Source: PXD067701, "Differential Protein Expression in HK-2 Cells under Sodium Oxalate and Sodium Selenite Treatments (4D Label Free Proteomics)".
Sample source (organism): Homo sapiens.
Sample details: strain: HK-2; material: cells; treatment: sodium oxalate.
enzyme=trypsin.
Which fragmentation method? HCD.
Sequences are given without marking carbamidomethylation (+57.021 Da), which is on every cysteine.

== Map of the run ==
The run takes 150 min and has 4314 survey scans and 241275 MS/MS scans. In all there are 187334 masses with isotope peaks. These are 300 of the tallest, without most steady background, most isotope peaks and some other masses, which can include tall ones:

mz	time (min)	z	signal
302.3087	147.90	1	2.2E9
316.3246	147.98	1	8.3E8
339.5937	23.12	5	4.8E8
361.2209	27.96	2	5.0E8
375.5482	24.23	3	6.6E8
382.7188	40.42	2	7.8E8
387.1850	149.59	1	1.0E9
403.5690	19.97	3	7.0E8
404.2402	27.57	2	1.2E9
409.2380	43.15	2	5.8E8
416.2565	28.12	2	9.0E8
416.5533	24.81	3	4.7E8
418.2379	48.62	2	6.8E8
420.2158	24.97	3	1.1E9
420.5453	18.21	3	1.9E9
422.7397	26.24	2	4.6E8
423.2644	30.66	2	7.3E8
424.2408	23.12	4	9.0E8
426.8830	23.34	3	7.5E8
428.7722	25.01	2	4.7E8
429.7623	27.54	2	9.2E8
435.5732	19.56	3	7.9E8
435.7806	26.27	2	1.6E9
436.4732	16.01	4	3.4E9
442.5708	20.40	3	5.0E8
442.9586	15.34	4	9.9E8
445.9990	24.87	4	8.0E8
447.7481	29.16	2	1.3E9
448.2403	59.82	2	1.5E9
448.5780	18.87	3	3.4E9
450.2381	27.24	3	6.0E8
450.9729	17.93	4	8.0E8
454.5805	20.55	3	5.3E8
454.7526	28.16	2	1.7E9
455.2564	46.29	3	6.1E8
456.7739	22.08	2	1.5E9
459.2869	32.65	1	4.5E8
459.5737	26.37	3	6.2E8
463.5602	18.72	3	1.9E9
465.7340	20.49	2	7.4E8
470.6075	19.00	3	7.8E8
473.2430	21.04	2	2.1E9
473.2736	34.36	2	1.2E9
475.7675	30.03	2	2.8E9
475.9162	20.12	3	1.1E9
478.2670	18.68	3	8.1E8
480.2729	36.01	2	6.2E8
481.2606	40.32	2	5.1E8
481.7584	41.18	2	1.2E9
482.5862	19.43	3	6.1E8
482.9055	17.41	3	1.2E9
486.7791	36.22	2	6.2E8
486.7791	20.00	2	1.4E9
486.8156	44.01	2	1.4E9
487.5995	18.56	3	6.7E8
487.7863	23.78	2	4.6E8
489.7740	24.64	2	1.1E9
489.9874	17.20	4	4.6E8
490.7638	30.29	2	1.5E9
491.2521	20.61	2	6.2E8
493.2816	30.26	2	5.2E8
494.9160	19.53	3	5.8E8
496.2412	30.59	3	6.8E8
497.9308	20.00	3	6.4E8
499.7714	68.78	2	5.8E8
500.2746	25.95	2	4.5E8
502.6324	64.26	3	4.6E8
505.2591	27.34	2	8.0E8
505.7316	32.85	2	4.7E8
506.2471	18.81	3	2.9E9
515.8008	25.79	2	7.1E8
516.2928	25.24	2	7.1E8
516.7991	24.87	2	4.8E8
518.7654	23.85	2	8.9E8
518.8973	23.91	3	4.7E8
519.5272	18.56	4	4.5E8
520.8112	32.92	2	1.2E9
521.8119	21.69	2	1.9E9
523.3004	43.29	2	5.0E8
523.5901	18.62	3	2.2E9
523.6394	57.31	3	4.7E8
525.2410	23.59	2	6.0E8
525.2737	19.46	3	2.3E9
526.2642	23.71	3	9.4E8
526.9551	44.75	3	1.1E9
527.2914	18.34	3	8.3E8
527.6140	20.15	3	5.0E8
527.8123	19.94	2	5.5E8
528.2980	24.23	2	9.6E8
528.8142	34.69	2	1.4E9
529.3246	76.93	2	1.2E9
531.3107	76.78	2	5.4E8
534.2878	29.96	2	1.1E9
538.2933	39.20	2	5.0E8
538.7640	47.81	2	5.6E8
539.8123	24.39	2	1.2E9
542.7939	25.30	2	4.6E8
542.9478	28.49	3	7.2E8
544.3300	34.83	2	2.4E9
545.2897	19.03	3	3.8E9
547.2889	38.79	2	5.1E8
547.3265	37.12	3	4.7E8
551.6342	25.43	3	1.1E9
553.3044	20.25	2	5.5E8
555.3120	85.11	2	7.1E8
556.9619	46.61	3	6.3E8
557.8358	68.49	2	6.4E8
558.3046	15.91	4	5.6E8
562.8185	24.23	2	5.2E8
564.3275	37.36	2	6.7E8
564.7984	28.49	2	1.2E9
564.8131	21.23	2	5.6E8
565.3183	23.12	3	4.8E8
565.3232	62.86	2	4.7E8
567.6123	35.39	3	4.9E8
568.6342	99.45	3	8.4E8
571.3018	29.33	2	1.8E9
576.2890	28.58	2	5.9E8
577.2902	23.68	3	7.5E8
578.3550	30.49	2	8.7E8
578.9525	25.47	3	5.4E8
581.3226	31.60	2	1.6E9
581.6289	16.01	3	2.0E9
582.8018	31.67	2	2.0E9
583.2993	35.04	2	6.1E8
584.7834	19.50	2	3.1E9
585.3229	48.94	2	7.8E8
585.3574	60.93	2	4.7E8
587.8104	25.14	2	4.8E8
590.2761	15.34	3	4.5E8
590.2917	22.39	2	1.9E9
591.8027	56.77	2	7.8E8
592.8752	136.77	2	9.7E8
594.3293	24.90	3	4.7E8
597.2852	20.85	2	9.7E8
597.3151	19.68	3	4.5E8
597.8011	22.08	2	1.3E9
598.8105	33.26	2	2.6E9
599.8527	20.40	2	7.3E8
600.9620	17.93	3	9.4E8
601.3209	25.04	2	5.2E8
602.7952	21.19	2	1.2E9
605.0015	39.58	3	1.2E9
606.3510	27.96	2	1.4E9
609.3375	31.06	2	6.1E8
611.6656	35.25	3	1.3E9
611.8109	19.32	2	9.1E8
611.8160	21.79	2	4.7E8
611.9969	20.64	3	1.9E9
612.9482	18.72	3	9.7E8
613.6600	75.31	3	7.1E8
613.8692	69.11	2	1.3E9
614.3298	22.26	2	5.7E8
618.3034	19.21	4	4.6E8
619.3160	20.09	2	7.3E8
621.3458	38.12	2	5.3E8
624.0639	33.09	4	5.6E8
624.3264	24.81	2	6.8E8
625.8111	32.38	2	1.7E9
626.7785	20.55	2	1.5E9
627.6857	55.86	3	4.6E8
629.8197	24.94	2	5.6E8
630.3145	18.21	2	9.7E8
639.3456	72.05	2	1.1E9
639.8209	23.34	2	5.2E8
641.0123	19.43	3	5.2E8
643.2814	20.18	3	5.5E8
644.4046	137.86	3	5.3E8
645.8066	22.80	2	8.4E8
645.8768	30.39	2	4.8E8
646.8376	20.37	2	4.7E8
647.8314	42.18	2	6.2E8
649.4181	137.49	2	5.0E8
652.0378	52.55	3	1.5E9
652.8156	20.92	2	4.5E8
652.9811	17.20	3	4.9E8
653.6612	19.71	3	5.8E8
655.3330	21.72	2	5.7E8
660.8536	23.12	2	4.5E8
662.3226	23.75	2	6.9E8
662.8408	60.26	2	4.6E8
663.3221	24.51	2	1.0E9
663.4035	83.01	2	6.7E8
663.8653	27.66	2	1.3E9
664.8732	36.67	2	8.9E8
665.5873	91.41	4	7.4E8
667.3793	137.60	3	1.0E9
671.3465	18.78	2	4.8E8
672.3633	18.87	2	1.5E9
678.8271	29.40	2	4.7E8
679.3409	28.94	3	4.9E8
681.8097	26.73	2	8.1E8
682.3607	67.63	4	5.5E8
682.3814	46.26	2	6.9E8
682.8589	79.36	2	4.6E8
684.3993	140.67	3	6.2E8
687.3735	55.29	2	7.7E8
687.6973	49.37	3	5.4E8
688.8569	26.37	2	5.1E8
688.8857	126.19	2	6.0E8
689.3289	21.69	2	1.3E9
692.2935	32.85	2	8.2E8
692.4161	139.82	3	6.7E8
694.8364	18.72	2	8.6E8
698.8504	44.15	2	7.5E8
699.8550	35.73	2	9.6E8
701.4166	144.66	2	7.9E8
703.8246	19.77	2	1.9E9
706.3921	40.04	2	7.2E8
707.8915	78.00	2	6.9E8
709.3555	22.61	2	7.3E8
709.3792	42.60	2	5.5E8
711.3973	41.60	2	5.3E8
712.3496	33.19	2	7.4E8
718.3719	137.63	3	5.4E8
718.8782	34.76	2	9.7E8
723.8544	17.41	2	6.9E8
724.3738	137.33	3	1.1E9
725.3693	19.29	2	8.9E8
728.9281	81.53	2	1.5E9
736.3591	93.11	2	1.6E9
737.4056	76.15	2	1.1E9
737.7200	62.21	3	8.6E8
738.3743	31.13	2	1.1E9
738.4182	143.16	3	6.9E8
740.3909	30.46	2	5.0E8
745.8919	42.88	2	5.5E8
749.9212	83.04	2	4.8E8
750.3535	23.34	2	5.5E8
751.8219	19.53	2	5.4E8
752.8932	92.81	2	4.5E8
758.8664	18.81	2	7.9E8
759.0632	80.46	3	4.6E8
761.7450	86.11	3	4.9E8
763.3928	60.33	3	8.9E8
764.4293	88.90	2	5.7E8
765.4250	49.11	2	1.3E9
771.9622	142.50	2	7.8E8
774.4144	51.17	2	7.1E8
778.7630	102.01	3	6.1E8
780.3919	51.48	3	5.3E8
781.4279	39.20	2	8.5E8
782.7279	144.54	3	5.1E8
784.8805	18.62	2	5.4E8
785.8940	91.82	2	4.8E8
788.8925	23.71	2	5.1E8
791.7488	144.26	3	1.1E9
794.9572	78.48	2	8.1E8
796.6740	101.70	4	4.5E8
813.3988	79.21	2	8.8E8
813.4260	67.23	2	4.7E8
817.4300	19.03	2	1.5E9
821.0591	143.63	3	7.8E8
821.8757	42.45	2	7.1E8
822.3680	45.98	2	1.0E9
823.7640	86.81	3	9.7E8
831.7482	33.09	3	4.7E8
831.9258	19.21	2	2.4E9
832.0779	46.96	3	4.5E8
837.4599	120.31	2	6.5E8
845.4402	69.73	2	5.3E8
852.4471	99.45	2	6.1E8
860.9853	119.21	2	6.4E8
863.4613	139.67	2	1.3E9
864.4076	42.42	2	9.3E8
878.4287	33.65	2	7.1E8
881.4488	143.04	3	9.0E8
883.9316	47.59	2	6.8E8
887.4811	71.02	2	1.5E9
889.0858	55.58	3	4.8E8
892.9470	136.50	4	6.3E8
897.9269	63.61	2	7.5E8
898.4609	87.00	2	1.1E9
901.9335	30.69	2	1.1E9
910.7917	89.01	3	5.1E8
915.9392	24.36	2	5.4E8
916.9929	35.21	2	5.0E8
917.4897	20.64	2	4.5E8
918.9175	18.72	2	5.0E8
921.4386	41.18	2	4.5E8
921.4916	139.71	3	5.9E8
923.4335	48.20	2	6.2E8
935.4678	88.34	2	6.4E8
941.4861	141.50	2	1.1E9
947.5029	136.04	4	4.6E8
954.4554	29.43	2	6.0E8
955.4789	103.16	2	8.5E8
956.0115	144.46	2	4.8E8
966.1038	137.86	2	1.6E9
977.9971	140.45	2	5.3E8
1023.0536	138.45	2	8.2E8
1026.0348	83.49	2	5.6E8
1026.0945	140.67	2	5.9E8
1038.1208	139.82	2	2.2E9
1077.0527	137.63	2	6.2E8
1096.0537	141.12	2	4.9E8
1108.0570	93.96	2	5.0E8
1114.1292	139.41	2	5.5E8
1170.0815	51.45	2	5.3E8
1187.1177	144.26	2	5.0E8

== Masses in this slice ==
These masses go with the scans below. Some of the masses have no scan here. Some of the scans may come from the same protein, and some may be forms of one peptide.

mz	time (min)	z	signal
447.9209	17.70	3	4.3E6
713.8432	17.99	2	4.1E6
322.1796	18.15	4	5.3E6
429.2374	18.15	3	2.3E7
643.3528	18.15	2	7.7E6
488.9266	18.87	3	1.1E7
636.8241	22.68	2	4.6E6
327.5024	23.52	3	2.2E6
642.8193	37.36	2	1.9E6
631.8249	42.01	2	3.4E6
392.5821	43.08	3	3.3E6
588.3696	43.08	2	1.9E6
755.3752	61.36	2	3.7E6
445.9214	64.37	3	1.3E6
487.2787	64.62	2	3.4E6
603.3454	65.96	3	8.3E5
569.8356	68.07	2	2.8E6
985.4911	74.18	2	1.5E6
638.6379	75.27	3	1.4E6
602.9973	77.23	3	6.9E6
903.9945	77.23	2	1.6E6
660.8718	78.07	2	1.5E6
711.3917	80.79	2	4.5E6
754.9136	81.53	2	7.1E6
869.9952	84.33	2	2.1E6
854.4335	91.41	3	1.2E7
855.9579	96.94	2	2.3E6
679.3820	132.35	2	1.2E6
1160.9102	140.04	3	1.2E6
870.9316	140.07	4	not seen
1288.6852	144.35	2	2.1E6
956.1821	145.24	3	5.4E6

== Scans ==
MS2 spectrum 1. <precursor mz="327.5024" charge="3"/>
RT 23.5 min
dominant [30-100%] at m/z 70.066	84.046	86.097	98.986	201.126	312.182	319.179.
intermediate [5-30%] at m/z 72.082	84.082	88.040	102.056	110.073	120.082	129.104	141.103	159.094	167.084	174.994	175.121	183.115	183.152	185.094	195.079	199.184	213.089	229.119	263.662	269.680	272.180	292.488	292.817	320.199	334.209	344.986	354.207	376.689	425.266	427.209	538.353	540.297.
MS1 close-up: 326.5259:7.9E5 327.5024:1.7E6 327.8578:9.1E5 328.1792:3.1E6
Peak identities: 70.066 is imm(P) | 86.097 is imm(L/I) | 88.040 is a1 | 110.073 is imm(H) | 175.121 is y1 | 185.094 is int DP-28 | 201.126 is a2 | 213.089 is int DP | 229.119 is b2 | 312.182 is y2 | 319.179 is y5^2+ | 376.689 is y6^2+ | 427.209 is y3 | 540.297 is y4
Assignment: DLDPLDHR
Reliability: 0.99
Protein: [F-actin]-monooxygenase MICAL2 (MICAL2, O94851)

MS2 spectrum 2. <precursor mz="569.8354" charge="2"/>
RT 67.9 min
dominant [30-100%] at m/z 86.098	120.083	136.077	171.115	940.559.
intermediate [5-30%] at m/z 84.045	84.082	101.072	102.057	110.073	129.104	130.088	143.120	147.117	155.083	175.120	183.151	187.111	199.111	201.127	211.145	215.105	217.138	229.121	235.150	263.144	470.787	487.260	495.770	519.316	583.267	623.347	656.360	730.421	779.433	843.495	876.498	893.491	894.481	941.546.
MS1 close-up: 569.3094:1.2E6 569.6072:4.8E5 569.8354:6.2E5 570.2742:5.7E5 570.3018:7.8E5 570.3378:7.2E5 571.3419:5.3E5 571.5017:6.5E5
Peak identities: 84.045 is imm(E-18) | 86.098 is imm(L/I) | 102.057 is imm(E) | 171.115 is a2 | 175.120 is y1 | 199.111 is b2 | 470.787 is y8^2+ | 519.316 is y9^2+ | 730.421 is y6 | 843.495 is y7 | 940.559 is y8
Assignment: TPPLELLAER
Reliability: 0.85
Protein: [F-actin]-monooxygenase MICAL2 (MICAL2, O94851)

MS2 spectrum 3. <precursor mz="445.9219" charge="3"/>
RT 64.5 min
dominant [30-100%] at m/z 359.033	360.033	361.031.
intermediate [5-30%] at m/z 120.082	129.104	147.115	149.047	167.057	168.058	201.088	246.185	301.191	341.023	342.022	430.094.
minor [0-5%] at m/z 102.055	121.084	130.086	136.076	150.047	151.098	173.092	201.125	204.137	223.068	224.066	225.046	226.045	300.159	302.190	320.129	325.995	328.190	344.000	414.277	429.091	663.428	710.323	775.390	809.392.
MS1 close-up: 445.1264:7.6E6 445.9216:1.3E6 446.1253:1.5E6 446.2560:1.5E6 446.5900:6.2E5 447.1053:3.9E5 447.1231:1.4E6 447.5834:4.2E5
Peak identities: 120.082 is imm(F) | 121.084 is imm(F) iso1 | 129.104 is y1-18 | 130.086 is y1-17 | 147.115 is y1 | 151.098 is y3^2+ | 204.137 is y2 | 301.191 is y3 | 320.129 is b3 | 414.277 is y4 | 710.323 is b6 | 809.392 is b7
Assignment: FGDFKDVLIPGK
Reliability: 0.95
Protein: Endoplasmic reticulum resident protein 44 (ERP44, Q9BS26)

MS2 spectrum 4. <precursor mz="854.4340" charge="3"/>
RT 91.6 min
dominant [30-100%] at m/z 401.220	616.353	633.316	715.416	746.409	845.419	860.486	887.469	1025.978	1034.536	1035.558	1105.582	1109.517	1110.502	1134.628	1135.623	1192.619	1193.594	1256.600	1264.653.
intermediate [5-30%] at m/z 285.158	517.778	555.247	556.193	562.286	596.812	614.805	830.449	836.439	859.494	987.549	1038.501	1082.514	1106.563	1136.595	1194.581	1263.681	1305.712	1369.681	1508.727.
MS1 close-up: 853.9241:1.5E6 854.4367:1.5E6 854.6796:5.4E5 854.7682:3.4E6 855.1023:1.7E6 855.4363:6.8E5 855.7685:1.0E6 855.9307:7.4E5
Peak identities: 285.158 is b3 | 401.220 is y3 | 517.778 is y9^2+ | 555.247 is b10^2+ | 596.812 is y11^2+ | 616.353 is y5 | 715.416 is y6 | 830.449 is y7 | 887.469 is y8 | 1025.978 is y18^2+ | 1034.536 is y9 | 1082.514 is y19^2+ | 1105.582 is y10 | 1109.517 is b10 | 1192.619 is y11 | 1256.600 is b11 | 1305.712 is y12 | 1369.681 is b12
Assignment: VANILHDDCAFLSAFGDVSKPER
Reliability: 0.99
Protein: Endoplasmic reticulum resident protein 44 (ERP44, Q9BS26)

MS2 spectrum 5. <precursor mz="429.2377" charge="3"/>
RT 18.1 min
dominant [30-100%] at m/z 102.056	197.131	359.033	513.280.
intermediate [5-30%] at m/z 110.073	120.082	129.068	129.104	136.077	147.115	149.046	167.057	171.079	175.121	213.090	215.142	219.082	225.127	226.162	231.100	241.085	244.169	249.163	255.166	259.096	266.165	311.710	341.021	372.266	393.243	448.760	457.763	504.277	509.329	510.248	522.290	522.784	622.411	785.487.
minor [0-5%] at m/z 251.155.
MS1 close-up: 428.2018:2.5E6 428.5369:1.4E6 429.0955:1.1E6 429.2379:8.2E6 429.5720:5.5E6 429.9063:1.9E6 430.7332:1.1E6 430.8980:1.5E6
Peak identities: 102.056 is a1 | 110.073 is imm(H) | 129.104 is y1-18 | 136.077 is imm(Y) | 147.115 is y1 | 215.142 is a2 | 225.127 is b2-18 | 244.169 is y2 | 255.166 is y4^2+ | 311.710 is y5^2+ | 372.266 is y3 | 393.243 is y6^2+ | 448.760 is y7-18^2+ | 457.763 is y7^2+ | 509.329 is y4 | 513.280 is y8-18^2+ | 522.290 is y8^2+ | 622.411 is y5
Assignment: EIEEYIHKPK
Reliability: 0.99
Protein: Exosome RNA helicase MTR4 (MTREX, P42285)

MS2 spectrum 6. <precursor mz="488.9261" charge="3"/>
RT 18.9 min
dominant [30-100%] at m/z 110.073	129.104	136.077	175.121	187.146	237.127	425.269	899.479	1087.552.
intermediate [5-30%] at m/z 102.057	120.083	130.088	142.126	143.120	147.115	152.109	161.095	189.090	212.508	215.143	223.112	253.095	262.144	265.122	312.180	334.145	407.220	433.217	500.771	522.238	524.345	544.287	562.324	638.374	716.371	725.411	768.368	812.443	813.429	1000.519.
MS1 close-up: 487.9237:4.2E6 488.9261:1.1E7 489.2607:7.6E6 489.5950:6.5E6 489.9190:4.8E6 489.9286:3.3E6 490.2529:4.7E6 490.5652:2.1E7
Peak identities: 110.073 is imm(H) | 136.077 is imm(Y) | 161.095 is int ST-28 | 175.121 is y1 | 187.146 is a2 | 189.090 is int ST | 215.143 is b2 | 237.127 is int TY-28 | 265.122 is int TY | 312.180 is y2 | 425.269 is y3 | 500.771 is y9^2+ | 524.345 is y4 | 544.287 is y10^2+ | 638.374 is y5 | 725.411 is y6 | 812.443 is y7 | 899.479 is y8 | 1000.519 is y9 | 1087.552 is y10
Assignment: LTYSTSSSNVIHR
Reliability: 0.99
Protein: Endoplasmic reticulum aminopeptidase 2 (ERAP2, Q6P179)

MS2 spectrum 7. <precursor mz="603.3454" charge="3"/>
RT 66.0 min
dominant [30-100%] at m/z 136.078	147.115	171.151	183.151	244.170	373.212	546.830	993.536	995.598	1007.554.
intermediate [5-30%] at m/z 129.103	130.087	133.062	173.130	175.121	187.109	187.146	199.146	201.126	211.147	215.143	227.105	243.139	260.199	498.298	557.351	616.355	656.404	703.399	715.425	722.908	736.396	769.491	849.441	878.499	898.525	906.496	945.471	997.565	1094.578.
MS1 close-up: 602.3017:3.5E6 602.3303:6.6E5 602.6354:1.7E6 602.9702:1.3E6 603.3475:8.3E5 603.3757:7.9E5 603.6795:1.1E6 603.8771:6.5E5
Peak identities: 129.103 is y1-18 | 130.087 is y1-17 | 136.078 is imm(Y) | 147.115 is y1 | 173.130 is a2 | 187.109 is y3^2+ | 201.126 is b2 | 373.212 is y3 | 769.491 is y7
Assignment: LSYPAHEQIALLVPEK
Reliability: 0.80
Protein: Endoplasmic reticulum aminopeptidase 2 (ERAP2, Q6P179), if the peptide is right

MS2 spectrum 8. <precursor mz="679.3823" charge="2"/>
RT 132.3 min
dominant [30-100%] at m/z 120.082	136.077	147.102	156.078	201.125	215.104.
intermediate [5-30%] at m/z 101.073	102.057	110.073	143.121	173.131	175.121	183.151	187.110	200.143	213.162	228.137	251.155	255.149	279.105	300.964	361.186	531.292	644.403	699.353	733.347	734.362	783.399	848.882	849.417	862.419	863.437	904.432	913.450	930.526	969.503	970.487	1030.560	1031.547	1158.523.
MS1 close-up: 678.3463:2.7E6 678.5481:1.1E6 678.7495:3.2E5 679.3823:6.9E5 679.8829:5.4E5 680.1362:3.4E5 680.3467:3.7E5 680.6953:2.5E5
Peak identities: 110.073 is imm(H) | 136.077 is imm(Y) | 156.078 is y1 | 187.110 is a2 | 215.104 is b2 | 255.149 is y2 | 531.292 is y4 | 1030.560 is y9
Assignment: VDIGDTIIYLVH
Reliability: 0.90
Protein: Leucine--tRNA ligase, cytoplasmic (LARS1, Q9P2J5)

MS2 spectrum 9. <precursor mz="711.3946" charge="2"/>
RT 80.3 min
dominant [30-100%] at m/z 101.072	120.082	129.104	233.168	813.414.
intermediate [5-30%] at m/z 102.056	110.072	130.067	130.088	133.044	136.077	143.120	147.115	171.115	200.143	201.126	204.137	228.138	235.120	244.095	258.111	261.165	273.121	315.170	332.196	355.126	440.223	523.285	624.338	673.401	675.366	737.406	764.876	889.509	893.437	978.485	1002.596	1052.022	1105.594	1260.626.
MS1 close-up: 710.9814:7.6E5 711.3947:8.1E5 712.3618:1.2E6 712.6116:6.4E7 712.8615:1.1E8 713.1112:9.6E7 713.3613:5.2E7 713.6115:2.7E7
Peak identities: 101.072 is imm(Q) | 120.082 is imm(F) | 129.104 is y1-18 | 130.088 is y1-17 | 147.115 is y1 | 273.121 is b3 | 675.366 is y6 | 889.509 is y8 | 1002.596 is y9
Assignment: TGNFLTLTQAIDK
Reliability: 0.85
Protein: Leucine--tRNA ligase, cytoplasmic (LARS1, Q9P2J5)

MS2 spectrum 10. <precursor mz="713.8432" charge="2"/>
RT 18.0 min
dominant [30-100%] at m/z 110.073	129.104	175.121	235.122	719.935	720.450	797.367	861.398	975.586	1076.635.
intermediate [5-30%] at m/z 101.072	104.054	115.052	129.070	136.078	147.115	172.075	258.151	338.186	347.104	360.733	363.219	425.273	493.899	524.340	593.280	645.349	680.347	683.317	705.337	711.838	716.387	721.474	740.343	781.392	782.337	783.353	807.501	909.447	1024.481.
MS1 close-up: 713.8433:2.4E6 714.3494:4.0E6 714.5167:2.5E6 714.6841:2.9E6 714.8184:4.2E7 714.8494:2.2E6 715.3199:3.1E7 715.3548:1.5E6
Peak identities: 101.072 is imm(Q) | 110.073 is imm(H) | 129.104 is y1-18 | 147.115 is y1 | 258.151 is y2-17 | 347.104 is b3 | 645.349 is y5 | 716.387 is y6 | 782.337 is b7
Assignment: ACDLNHAPCIQK
Reliability: 0.70
Protein: Endoplasmic reticulum aminopeptidase 2 (ERAP2, Q6P179), if the peptide is right

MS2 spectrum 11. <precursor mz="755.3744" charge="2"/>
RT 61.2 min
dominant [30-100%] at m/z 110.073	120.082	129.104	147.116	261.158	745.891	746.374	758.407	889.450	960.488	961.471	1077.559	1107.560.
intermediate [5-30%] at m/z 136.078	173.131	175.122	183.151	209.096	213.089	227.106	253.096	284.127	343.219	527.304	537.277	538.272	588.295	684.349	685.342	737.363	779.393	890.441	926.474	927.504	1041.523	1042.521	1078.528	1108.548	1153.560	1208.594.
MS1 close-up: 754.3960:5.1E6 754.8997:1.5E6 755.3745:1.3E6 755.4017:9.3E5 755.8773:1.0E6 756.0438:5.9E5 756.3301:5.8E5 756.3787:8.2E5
Peak identities: 120.082 is imm(F) | 175.122 is y1 | 284.127 is b3-18 | 588.295 is y5 | 746.374 is precursor-18^2+ | 758.407 is y7 | 889.450 is y8 | 960.488 is y9 | 1107.560 is y10 | 1208.594 is y11
Assignment: ATETFAMGINMPAR
Reliability: 0.99
Protein: Exosome RNA helicase MTR4 (MTREX, P42285)

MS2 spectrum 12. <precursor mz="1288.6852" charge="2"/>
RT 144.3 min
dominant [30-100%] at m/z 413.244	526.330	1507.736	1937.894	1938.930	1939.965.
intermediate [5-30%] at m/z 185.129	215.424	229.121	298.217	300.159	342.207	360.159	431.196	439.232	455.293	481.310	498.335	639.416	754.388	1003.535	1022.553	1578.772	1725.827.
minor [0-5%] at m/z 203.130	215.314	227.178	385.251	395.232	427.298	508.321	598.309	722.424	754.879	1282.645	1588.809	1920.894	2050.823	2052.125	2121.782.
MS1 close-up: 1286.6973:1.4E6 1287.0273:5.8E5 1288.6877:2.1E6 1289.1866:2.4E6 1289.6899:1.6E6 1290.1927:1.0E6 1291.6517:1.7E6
Peak identities: 185.129 is int IA | 227.178 is int LI | 229.121 is b2 | 298.217 is int LIA | 342.207 is b3 | 360.159 is int PDF | 385.251 is int GLIT | 413.244 is int DLIA | 427.298 is a4 | 431.196 is int PDFA | 439.232 is y3 | 455.293 is b4 | 498.335 is a5 | 508.321 is b5-18 | 526.330 is b5 | 639.416 is b6 | 722.424 is y6 | 754.388 is y13^2+ | 1022.553 is y8 | 1282.645 is y10 | 1507.736 is y13 | 1578.772 is y14 | 1725.827 is y15 | 1920.894 is y17-17 | 1937.894 is y17
Assignment: LDLIAIPDFAPGAMENWGLITYR
Reliability: 0.99
Protein: Endoplasmic reticulum aminopeptidase 2 (ERAP2, Q6P179)

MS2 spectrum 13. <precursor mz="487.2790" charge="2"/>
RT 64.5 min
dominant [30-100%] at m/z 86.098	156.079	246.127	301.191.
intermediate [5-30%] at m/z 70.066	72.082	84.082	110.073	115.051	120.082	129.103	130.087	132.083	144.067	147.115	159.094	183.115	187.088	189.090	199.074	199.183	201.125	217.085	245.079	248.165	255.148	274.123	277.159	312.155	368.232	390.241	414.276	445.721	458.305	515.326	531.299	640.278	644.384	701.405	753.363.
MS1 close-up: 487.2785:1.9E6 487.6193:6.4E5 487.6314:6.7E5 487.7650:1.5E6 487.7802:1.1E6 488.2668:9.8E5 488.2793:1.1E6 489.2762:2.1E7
Against scan 8, the neutral mass is about 384.21 Da lighter. Recurring here: that scan's y1, y2 and y4.
Peak identities: 72.082 is imm(V) | 86.098 is imm(L/I) | 110.073 is imm(H) | 156.079 is y1 | 189.090 is a2 | 199.074 is b2-18 | 217.085 is b2 | 255.148 is y2 | 277.159 is int IY | 368.232 is y3 | 390.241 is int IIY | 531.299 is y4 | 644.384 is y5
Assignment: DTIIYLVH
Reliability: 0.99
Protein: Leucine--tRNA ligase, cytoplasmic (LARS1, Q9P2J5)

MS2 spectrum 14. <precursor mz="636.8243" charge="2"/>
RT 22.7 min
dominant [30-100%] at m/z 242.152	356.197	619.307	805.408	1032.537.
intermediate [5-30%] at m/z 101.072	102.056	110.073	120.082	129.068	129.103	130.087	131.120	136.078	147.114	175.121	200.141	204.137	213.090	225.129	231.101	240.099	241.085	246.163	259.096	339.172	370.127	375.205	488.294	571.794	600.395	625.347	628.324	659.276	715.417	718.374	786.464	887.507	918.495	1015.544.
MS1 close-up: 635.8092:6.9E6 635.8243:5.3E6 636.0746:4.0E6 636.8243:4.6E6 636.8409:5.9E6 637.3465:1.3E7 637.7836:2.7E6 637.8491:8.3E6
Peak identities: 102.056 is a1 | 110.073 is imm(H) | 120.082 is imm(F) | 129.103 is y1-18 | 130.087 is y1-17 | 147.114 is y1 | 231.101 is a2 | 241.085 is b2-18 | 259.096 is b2 | 370.127 is b3-18 | 375.205 is y3 | 625.347 is y5
Assignment: EEEFIHINNK
Reliability: 0.55
Protein: Lysine--tRNA ligase (KARS1, Q15046), if the peptide is right

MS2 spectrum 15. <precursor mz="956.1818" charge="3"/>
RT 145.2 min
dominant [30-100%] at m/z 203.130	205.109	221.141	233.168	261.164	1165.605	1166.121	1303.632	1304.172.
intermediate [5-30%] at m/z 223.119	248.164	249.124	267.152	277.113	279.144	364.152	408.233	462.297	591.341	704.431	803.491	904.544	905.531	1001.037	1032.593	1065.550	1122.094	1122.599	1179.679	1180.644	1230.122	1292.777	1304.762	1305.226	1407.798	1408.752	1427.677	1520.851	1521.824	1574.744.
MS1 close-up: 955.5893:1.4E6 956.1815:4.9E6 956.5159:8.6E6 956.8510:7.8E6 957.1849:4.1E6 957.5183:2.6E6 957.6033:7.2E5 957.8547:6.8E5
Peak identities: 233.168 is a2 | 248.164 is y2 | 261.164 is b2 | 364.152 is int FES | 408.233 is b3 | 462.297 is y4 | 591.341 is y5 | 704.431 is y6 | 803.491 is y7 | 904.544 is y8 | 1001.037 is y18^2+ | 1032.593 is y9 | 1065.550 is y19^2+ | 1122.094 is y20^2+ | 1122.599 is y20^2+ iso1 | 1165.605 is y21^2+ | 1179.679 is y10 | 1230.122 is y22^2+ | 1292.777 is y11 | 1407.798 is y12 | 1520.851 is y13 | 1574.744 is b14
Assignment: LFFESLEAQGSHLDIFQTVLETITK
Reliability: 0.99
Protein: Endoplasmic reticulum aminopeptidase 2 (ERAP2, Q6P179)

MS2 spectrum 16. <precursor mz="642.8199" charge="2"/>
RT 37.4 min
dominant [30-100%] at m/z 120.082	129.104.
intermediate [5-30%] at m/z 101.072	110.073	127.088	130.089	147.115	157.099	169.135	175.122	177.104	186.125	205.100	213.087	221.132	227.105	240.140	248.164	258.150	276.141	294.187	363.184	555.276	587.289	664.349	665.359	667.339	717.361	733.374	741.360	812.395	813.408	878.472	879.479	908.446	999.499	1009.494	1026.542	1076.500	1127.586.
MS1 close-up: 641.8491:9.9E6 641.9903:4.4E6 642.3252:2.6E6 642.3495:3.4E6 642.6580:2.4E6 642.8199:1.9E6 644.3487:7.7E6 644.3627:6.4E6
Peak identities: 120.082 is imm(F) | 129.104 is y1-18 | 147.115 is y1 | 177.104 is a2 | 205.100 is b2 | 717.361 is y6-17 | 908.446 is y8 | 1009.494 is y9
Assignment: GFATSSDVIEMK
Reliability: 0.75
Protein: Exosome RNA helicase MTR4 (MTREX, P42285), if the peptide is right

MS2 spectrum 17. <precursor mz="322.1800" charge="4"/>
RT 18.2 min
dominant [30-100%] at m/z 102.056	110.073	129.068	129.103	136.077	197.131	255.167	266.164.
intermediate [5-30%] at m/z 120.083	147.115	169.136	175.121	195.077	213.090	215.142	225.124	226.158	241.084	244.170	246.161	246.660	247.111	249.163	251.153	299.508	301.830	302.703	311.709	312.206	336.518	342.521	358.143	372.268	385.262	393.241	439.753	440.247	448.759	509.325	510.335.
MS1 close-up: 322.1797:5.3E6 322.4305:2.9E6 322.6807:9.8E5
The same neutral mass as scan 5, in a different charge state and at about the same time. Recurring here: scan 5's y1, y2, y3, y4, y4^2+, y5^2+ and y6^2+.
Peak identities: 102.056 is a1 | 110.073 is imm(H) | 129.103 is y1-18 | 136.077 is imm(Y) | 147.115 is y1 | 215.142 is a2 | 225.124 is b2-18 | 226.158 is y2-18 | 244.170 is y2 | 251.153 is int IH | 255.167 is y4^2+ | 266.164 is int HK | 311.709 is y5^2+ | 372.268 is y3 | 393.241 is y6^2+ | 448.759 is y7-18^2+ | 509.325 is y4
Assignment: EIEEYIHKPK
Reliability: 0.99
Protein: Exosome RNA helicase MTR4 (MTREX, P42285)

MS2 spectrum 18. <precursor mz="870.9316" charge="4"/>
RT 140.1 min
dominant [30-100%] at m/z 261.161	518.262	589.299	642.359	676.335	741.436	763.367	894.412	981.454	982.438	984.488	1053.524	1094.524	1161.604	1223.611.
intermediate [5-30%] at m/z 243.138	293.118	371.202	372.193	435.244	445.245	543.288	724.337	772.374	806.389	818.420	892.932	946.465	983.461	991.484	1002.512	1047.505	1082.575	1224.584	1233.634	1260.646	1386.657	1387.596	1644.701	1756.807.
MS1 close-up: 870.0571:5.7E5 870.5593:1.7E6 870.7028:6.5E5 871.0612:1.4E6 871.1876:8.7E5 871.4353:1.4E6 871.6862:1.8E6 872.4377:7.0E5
Peak identities: 261.161 is y2 | 372.193 is y3-17 | 445.245 is b4-18 | 518.262 is y4 | 589.299 is y5 | 676.335 is y6 | 763.367 is y7 | 894.412 is y8 | 981.454 is y9 | 1094.524 is y10 | 1386.657 is y12 | 1756.807 is y15
Assignment: IVYSVGAQTTAGWNYLLEQYELSMSSAEQNK
Reliability: 0.60
Protein: Endoplasmic reticulum aminopeptidase 2 (ERAP2, Q6P179), if the peptide is right

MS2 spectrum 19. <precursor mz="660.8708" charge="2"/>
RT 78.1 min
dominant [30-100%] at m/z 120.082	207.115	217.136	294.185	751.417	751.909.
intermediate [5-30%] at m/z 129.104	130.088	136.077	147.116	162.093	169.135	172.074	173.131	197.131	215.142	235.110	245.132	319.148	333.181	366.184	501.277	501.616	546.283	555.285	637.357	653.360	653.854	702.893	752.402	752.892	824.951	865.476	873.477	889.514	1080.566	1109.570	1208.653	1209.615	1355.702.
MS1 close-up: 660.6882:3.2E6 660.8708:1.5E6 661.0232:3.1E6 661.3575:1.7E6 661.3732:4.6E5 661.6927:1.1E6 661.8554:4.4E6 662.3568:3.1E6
Peak identities: 120.082 is imm(F) | 129.104 is y1-18 | 130.088 is y1-17 | 172.074 is b2 | 889.514 is y8
Assignment: GNFLTLTQAIDK
Reliability: 0.45
Alternatives: KTFISYSVTFK (0.10)
Protein: Leucine--tRNA ligase, cytoplasmic (LARS1, Q9P2J5), if the peptide is right

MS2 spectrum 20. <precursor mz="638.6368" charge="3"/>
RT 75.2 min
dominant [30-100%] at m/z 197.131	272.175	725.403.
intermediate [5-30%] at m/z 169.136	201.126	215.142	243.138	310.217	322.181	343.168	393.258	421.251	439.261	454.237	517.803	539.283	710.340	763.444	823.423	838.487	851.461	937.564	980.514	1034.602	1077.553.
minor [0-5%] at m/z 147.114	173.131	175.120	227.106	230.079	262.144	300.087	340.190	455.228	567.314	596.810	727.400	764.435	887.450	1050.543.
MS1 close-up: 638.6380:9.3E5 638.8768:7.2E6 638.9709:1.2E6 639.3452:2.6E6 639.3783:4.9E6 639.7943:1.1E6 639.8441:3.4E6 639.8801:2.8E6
Peak identities: 175.120 is y1 | 596.810 is y11^2+ | 887.450 is y8
Assignment: DDCAFLSAFGDVSKPER
Reliability: 0.40
Alternatives: NLARQCSDSSAM[Oxidation]ESLTK (0.05)
Protein: Endoplasmic reticulum resident protein 44 (ERP44, Q9BS26), if the peptide is right

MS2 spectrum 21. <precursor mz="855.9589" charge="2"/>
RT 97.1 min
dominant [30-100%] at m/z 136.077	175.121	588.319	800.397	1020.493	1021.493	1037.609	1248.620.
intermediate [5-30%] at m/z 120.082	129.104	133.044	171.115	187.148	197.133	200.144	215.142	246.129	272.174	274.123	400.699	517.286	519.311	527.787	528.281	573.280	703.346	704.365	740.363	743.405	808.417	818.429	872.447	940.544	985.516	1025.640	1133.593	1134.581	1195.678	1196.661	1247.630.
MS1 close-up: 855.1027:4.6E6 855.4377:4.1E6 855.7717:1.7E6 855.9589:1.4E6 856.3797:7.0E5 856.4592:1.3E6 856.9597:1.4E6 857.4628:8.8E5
Relative to scan 2, this peptide measures about 572.25 Da heavier. The peaks in common include scan 2's y1, y8 and y9^2+.
Peak identities: 175.121 is y1 | 246.129 is a2 | 274.123 is b2 | 519.311 is y9^2+ | 940.544 is y8 | 1037.609 is y9 | 1195.678 is y11
Assignment: SWNQGTPPLELLAER
Reliability: 0.90
Protein: [F-actin]-monooxygenase MICAL2 (MICAL2, O94851)
Likely interfering peptide: ITAQSIEELCAVNLYGPDAQVDR, 3+, precursor 854.77. Ions: 215.142 is b2 | 588.319 is y5 | 703.346 is y6 | 743.405 is b7 | 800.397 is y7 | 872.447 is b8 | 1020.493 is y9

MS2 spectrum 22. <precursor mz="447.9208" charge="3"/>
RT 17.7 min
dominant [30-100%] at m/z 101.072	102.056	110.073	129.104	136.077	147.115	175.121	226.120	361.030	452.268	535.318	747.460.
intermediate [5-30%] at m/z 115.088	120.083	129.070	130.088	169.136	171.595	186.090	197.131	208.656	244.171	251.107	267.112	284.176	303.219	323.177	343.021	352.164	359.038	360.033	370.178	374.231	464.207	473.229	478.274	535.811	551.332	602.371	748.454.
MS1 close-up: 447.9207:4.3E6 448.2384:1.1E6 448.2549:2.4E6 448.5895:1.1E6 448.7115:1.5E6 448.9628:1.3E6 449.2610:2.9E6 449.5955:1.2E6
Peak identities: 101.072 is a2 | 110.073 is imm(H) | 129.070 is b2 | 129.104 is y1-18 | 130.088 is y1-17 | 147.115 is y1 | 186.090 is b3 | 284.176 is y2 | 323.177 is int PPQ | 352.164 is b5-18 | 370.178 is b5 | 374.231 is y7^2+ | 452.268 is y4 | 478.274 is y9-17^2+ | 535.318 is y10^2+ | 551.332 is y5 | 747.460 is y7
Assignment: AGGSPPQPVVPAHK
Reliability: 0.99
Protein: Nucleoporin NUP35 (NUP35, Q8NFH5)

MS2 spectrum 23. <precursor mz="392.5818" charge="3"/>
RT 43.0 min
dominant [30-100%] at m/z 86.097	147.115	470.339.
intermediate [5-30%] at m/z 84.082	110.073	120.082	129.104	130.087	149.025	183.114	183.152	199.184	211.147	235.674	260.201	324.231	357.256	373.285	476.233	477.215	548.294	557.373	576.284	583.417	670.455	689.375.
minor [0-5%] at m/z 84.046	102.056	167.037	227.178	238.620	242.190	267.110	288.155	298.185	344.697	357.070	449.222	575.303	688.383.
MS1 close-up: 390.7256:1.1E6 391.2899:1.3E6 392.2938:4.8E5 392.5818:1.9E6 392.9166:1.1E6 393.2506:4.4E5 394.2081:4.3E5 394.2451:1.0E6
Peak identities: 84.046 is imm(E-18) | 84.082 is imm(K-17) | 86.097 is imm(L/I) | 102.056 is imm(E) | 110.073 is imm(H) | 129.104 is y1-18 | 130.087 is y1-17 | 147.115 is y1 | 183.152 is int LP-28 | 199.184 is int LL-28 | 211.147 is int LP | 227.178 is int LL | 235.674 is y4^2+ | 238.620 is b4-18^2+ | 242.190 is y2-18 | 260.201 is y2 | 267.110 is int EH | 288.155 is b5-18^2+ | 324.231 is int LPL | 344.697 is b6-18^2+ | 373.285 is y3 | 470.339 is y4 | 476.233 is b4-18 | 477.215 is b4-17 | 575.303 is b5-18 | 576.284 is b5-17 | 688.383 is b6-18 | 689.375 is b6-17
Assignment: QVEHVLPLLK
Reliability: 0.99
Protein: Exosome RNA helicase MTR4 (MTREX, P42285)

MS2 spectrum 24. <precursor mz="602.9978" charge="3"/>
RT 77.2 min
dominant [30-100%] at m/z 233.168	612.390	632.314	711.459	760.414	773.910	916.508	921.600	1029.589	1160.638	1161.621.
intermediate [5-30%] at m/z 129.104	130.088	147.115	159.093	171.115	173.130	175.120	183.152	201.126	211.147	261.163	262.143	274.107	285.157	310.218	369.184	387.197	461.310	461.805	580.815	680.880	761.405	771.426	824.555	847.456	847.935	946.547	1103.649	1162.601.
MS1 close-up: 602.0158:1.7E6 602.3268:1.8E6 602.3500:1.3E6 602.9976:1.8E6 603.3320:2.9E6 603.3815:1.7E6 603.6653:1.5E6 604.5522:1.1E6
Peak identities: 129.104 is y1-18 | 130.088 is y1-17 | 147.115 is y1 | 171.115 is int IG | 173.130 is int SI-28 | 201.126 is int SI | 233.168 is a2 | 261.163 is b2 | 262.143 is y2 | 274.107 is int GES | 580.815 is y10^2+ | 632.314 is y5 | 680.880 is y12^2+ | 760.414 is y6 | 773.910 is y14^2+ | 847.456 is y15^2+ | 916.508 is y8 | 1029.589 is y9 | 1160.638 is y10
Assignment: IFGESIMIGVKPCIDK
Reliability: 0.99
Protein: Nucleoporin NUP35 (NUP35, Q8NFH5)

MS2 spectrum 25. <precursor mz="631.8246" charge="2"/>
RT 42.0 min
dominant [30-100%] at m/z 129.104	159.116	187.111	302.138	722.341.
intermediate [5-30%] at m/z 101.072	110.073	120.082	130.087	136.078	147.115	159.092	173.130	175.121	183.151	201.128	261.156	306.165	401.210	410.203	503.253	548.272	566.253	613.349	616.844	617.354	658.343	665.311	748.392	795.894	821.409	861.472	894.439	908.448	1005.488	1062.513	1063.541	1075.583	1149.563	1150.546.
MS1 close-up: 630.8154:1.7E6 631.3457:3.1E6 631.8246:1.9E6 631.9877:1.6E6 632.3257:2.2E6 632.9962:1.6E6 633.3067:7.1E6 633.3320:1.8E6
Peak identities: 173.130 is a2 | 175.121 is y1 | 201.128 is b2 | 306.165 is y2 | 503.253 is y9^2+ | 566.253 is y4 | 665.311 is y5 | 722.341 is y6 | 821.409 is y7 | 908.448 is y8 | 1005.488 is y9 | 1062.513 is y10 | 1149.563 is y11
Assignment: ISGPSVGVMEMR
Reliability: 0.99
Protein: Nucleoporin NUP35 (NUP35, Q8NFH5)

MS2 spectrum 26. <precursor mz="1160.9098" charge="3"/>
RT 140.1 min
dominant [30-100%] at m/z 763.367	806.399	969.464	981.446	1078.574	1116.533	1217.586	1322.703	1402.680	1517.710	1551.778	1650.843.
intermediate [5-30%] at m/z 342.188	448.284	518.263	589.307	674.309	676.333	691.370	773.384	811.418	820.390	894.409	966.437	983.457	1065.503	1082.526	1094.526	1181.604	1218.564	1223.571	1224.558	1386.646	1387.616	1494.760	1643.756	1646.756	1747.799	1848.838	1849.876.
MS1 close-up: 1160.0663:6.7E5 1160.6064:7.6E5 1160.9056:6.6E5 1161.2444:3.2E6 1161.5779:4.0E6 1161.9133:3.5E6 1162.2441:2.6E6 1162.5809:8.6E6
Peak identities: 518.263 is y4 | 676.333 is y6 | 763.367 is y7 | 894.409 is y8 | 981.446 is y9 | 1065.503 is y18-17^2+ | 1094.526 is y10 | 1223.571 is y11 | 1386.646 is y12
Assignment: IVYSVGAQTTAGWNYLLEQYELSMSSAEQNK
Reliability: 0.90
Protein: Endoplasmic reticulum aminopeptidase 2 (ERAP2, Q6P179)

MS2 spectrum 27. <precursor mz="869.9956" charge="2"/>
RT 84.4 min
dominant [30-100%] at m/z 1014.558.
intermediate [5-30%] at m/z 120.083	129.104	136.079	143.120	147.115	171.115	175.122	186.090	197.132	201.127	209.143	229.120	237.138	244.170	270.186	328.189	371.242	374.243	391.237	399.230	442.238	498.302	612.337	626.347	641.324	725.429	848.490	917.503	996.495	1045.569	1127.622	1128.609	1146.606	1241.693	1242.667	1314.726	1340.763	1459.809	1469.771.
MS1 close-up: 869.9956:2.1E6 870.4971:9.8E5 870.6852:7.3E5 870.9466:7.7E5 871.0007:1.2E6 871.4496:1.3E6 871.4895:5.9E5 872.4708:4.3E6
Peak identities: 129.104 is y1-18 | 143.120 is a2 | 147.115 is y1 | 171.115 is b2 | 197.132 is int PV | 201.127 is int VE-28 | 229.120 is int VE | 270.186 is b3 | 328.189 is int VVE | 374.243 is y3 | 399.230 is b4 | 442.238 is int VEVN | 498.302 is b5 | 612.337 is b6 | 641.324 is int PVESEV | 725.429 is b7 | 917.503 is y8 | 1014.558 is y9 | 1241.693 is y11 | 1340.763 is y12
Assignment: AVVEVNIPVESEVNLK
Reliability: 0.99
Protein: Lymphoid-specific helicase (HELLS, Q9NRZ9)

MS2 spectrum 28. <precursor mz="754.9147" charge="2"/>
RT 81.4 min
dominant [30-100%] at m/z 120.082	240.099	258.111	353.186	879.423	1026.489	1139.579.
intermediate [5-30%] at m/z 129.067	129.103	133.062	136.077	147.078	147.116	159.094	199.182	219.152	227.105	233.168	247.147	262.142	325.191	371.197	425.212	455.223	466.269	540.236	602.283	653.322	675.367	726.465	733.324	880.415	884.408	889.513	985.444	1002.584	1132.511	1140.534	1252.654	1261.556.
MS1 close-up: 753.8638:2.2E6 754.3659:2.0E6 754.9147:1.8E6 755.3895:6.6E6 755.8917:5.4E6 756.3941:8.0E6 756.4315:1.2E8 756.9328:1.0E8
Compared with scan 9, the neutral mass is about 87.04 Da heavier. Shared peaks include that scan's y6, y8 and y9.
Peak identities: 120.082 is imm(F) | 129.103 is y1-18 | 262.142 is y2 | 602.283 is b6-18 | 675.367 is y6 | 889.513 is y8 | 1002.584 is y9
Assignment: STGNFLTLTQAIDK
Reliability: 0.90
Protein: Leucine--tRNA ligase, cytoplasmic (LARS1, Q9P2J5)

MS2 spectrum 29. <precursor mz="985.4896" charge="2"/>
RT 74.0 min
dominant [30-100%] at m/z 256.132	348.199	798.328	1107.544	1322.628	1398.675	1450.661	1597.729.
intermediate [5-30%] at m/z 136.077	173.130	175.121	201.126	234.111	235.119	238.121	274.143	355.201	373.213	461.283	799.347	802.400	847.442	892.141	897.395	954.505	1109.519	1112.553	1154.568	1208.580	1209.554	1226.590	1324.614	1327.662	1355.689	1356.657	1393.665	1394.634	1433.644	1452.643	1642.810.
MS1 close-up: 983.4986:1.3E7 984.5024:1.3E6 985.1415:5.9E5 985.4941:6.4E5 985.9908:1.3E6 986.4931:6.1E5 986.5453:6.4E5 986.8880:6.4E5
Peak identities: -
Assignment: not identified

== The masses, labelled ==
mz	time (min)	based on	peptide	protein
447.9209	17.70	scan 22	AGGSPPQPVVPAHK	NUP35
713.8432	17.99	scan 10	ACDLNHAPCIQK (uncertain)	ERAP2, if the peptide is right
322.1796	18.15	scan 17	EIEEYIHKPK	MTREX
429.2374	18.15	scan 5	EIEEYIHKPK	MTREX
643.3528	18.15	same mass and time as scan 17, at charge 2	EIEEYIHKPK	MTREX
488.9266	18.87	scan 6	LTYSTSSSNVIHR	ERAP2
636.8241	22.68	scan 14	EEEFIHINNK (uncertain)	KARS1, if the peptide is right
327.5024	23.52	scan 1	DLDPLDHR	MICAL2
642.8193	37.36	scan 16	GFATSSDVIEMK (uncertain)	MTREX, if the peptide is right
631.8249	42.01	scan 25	ISGPSVGVMEMR	NUP35
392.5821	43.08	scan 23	QVEHVLPLLK	MTREX
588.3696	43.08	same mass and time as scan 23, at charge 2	QVEHVLPLLK	MTREX
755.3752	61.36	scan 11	ATETFAMGINMPAR	MTREX
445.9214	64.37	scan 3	FGDFKDVLIPGK	ERP44
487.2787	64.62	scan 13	DTIIYLVH	LARS1
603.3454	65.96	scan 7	LSYPAHEQIALLVPEK (uncertain)	ERAP2, if the peptide is right
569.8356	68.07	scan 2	TPPLELLAER	MICAL2
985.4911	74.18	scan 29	unknown	-
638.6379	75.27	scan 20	DDCAFLSAFGDVSKPER (only a guess)	ERP44, if the peptide is right
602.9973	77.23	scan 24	IFGESIMIGVKPCIDK	NUP35
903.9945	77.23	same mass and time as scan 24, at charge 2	IFGESIMIGVKPCIDK	NUP35
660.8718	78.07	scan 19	GNFLTLTQAIDK (only a guess)	LARS1, if the peptide is right
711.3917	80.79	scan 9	TGNFLTLTQAIDK	LARS1
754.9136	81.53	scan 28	STGNFLTLTQAIDK	LARS1
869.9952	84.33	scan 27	AVVEVNIPVESEVNLK	HELLS
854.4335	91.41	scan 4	VANILHDDCAFLSAFGDVSKPER	ERP44
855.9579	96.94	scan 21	SWNQGTPPLELLAER	MICAL2
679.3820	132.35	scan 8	VDIGDTIIYLVH	LARS1
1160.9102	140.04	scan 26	IVYSVGAQTTAGWNYLLEQYELSMSSAEQNK	ERAP2
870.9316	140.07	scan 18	IVYSVGAQTTAGWNYLLEQYELSMSSAEQNK (uncertain)	ERAP2, if the peptide is right
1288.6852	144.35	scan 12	LDLIAIPDFAPGAMENWGLITYR	ERAP2
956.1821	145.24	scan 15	LFFESLEAQGSHLDIFQTVLETITK	ERAP2

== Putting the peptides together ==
- Scans 1, 2 and 21: 3 peptides of [F-actin]-monooxygenase MICAL2 (MICAL2, O94851). These scans cover residues 40-47 and 427-441 of its 1957 residues.
- Scans 3 and 4: 2 peptides of Endoplasmic reticulum resident protein 44 (ERP44, Q9BS26). These scans cover residues 181-203 and 332-343 of its 406 residues. Scan 20 may belong here too.
- Scans 5, 11, 17 and 23: 3 peptides of Exosome RNA helicase MTR4 (MTREX, P42285). These scans cover residues 440-449, 481-494 and 639-648 of its 1042 residues. Scan 16 may belong here too.
- Scans 6, 12, 15 and 26: 4 peptides of Endoplasmic reticulum aminopeptidase 2 (ERAP2, Q6P179). These scans cover residues 323-345, 590-602, 793-823 and 916-940 of its 960 residues. Scans 7, 10 and 18 may belong here too.
- Scans 8, 9, 13 and 28: 4 peptides of Leucine--tRNA ligase, cytoplasmic (LARS1, Q9P2J5). These scans cover residues 720-733 and 1165-1176 of its 1176 residues. Scan 19 may belong here too.
- Scans 22, 24 and 25: 3 peptides of Nucleoporin NUP35 (NUP35, Q8NFH5). These scans cover residues 54-65, 70-83 and 231-246 of its 326 residues.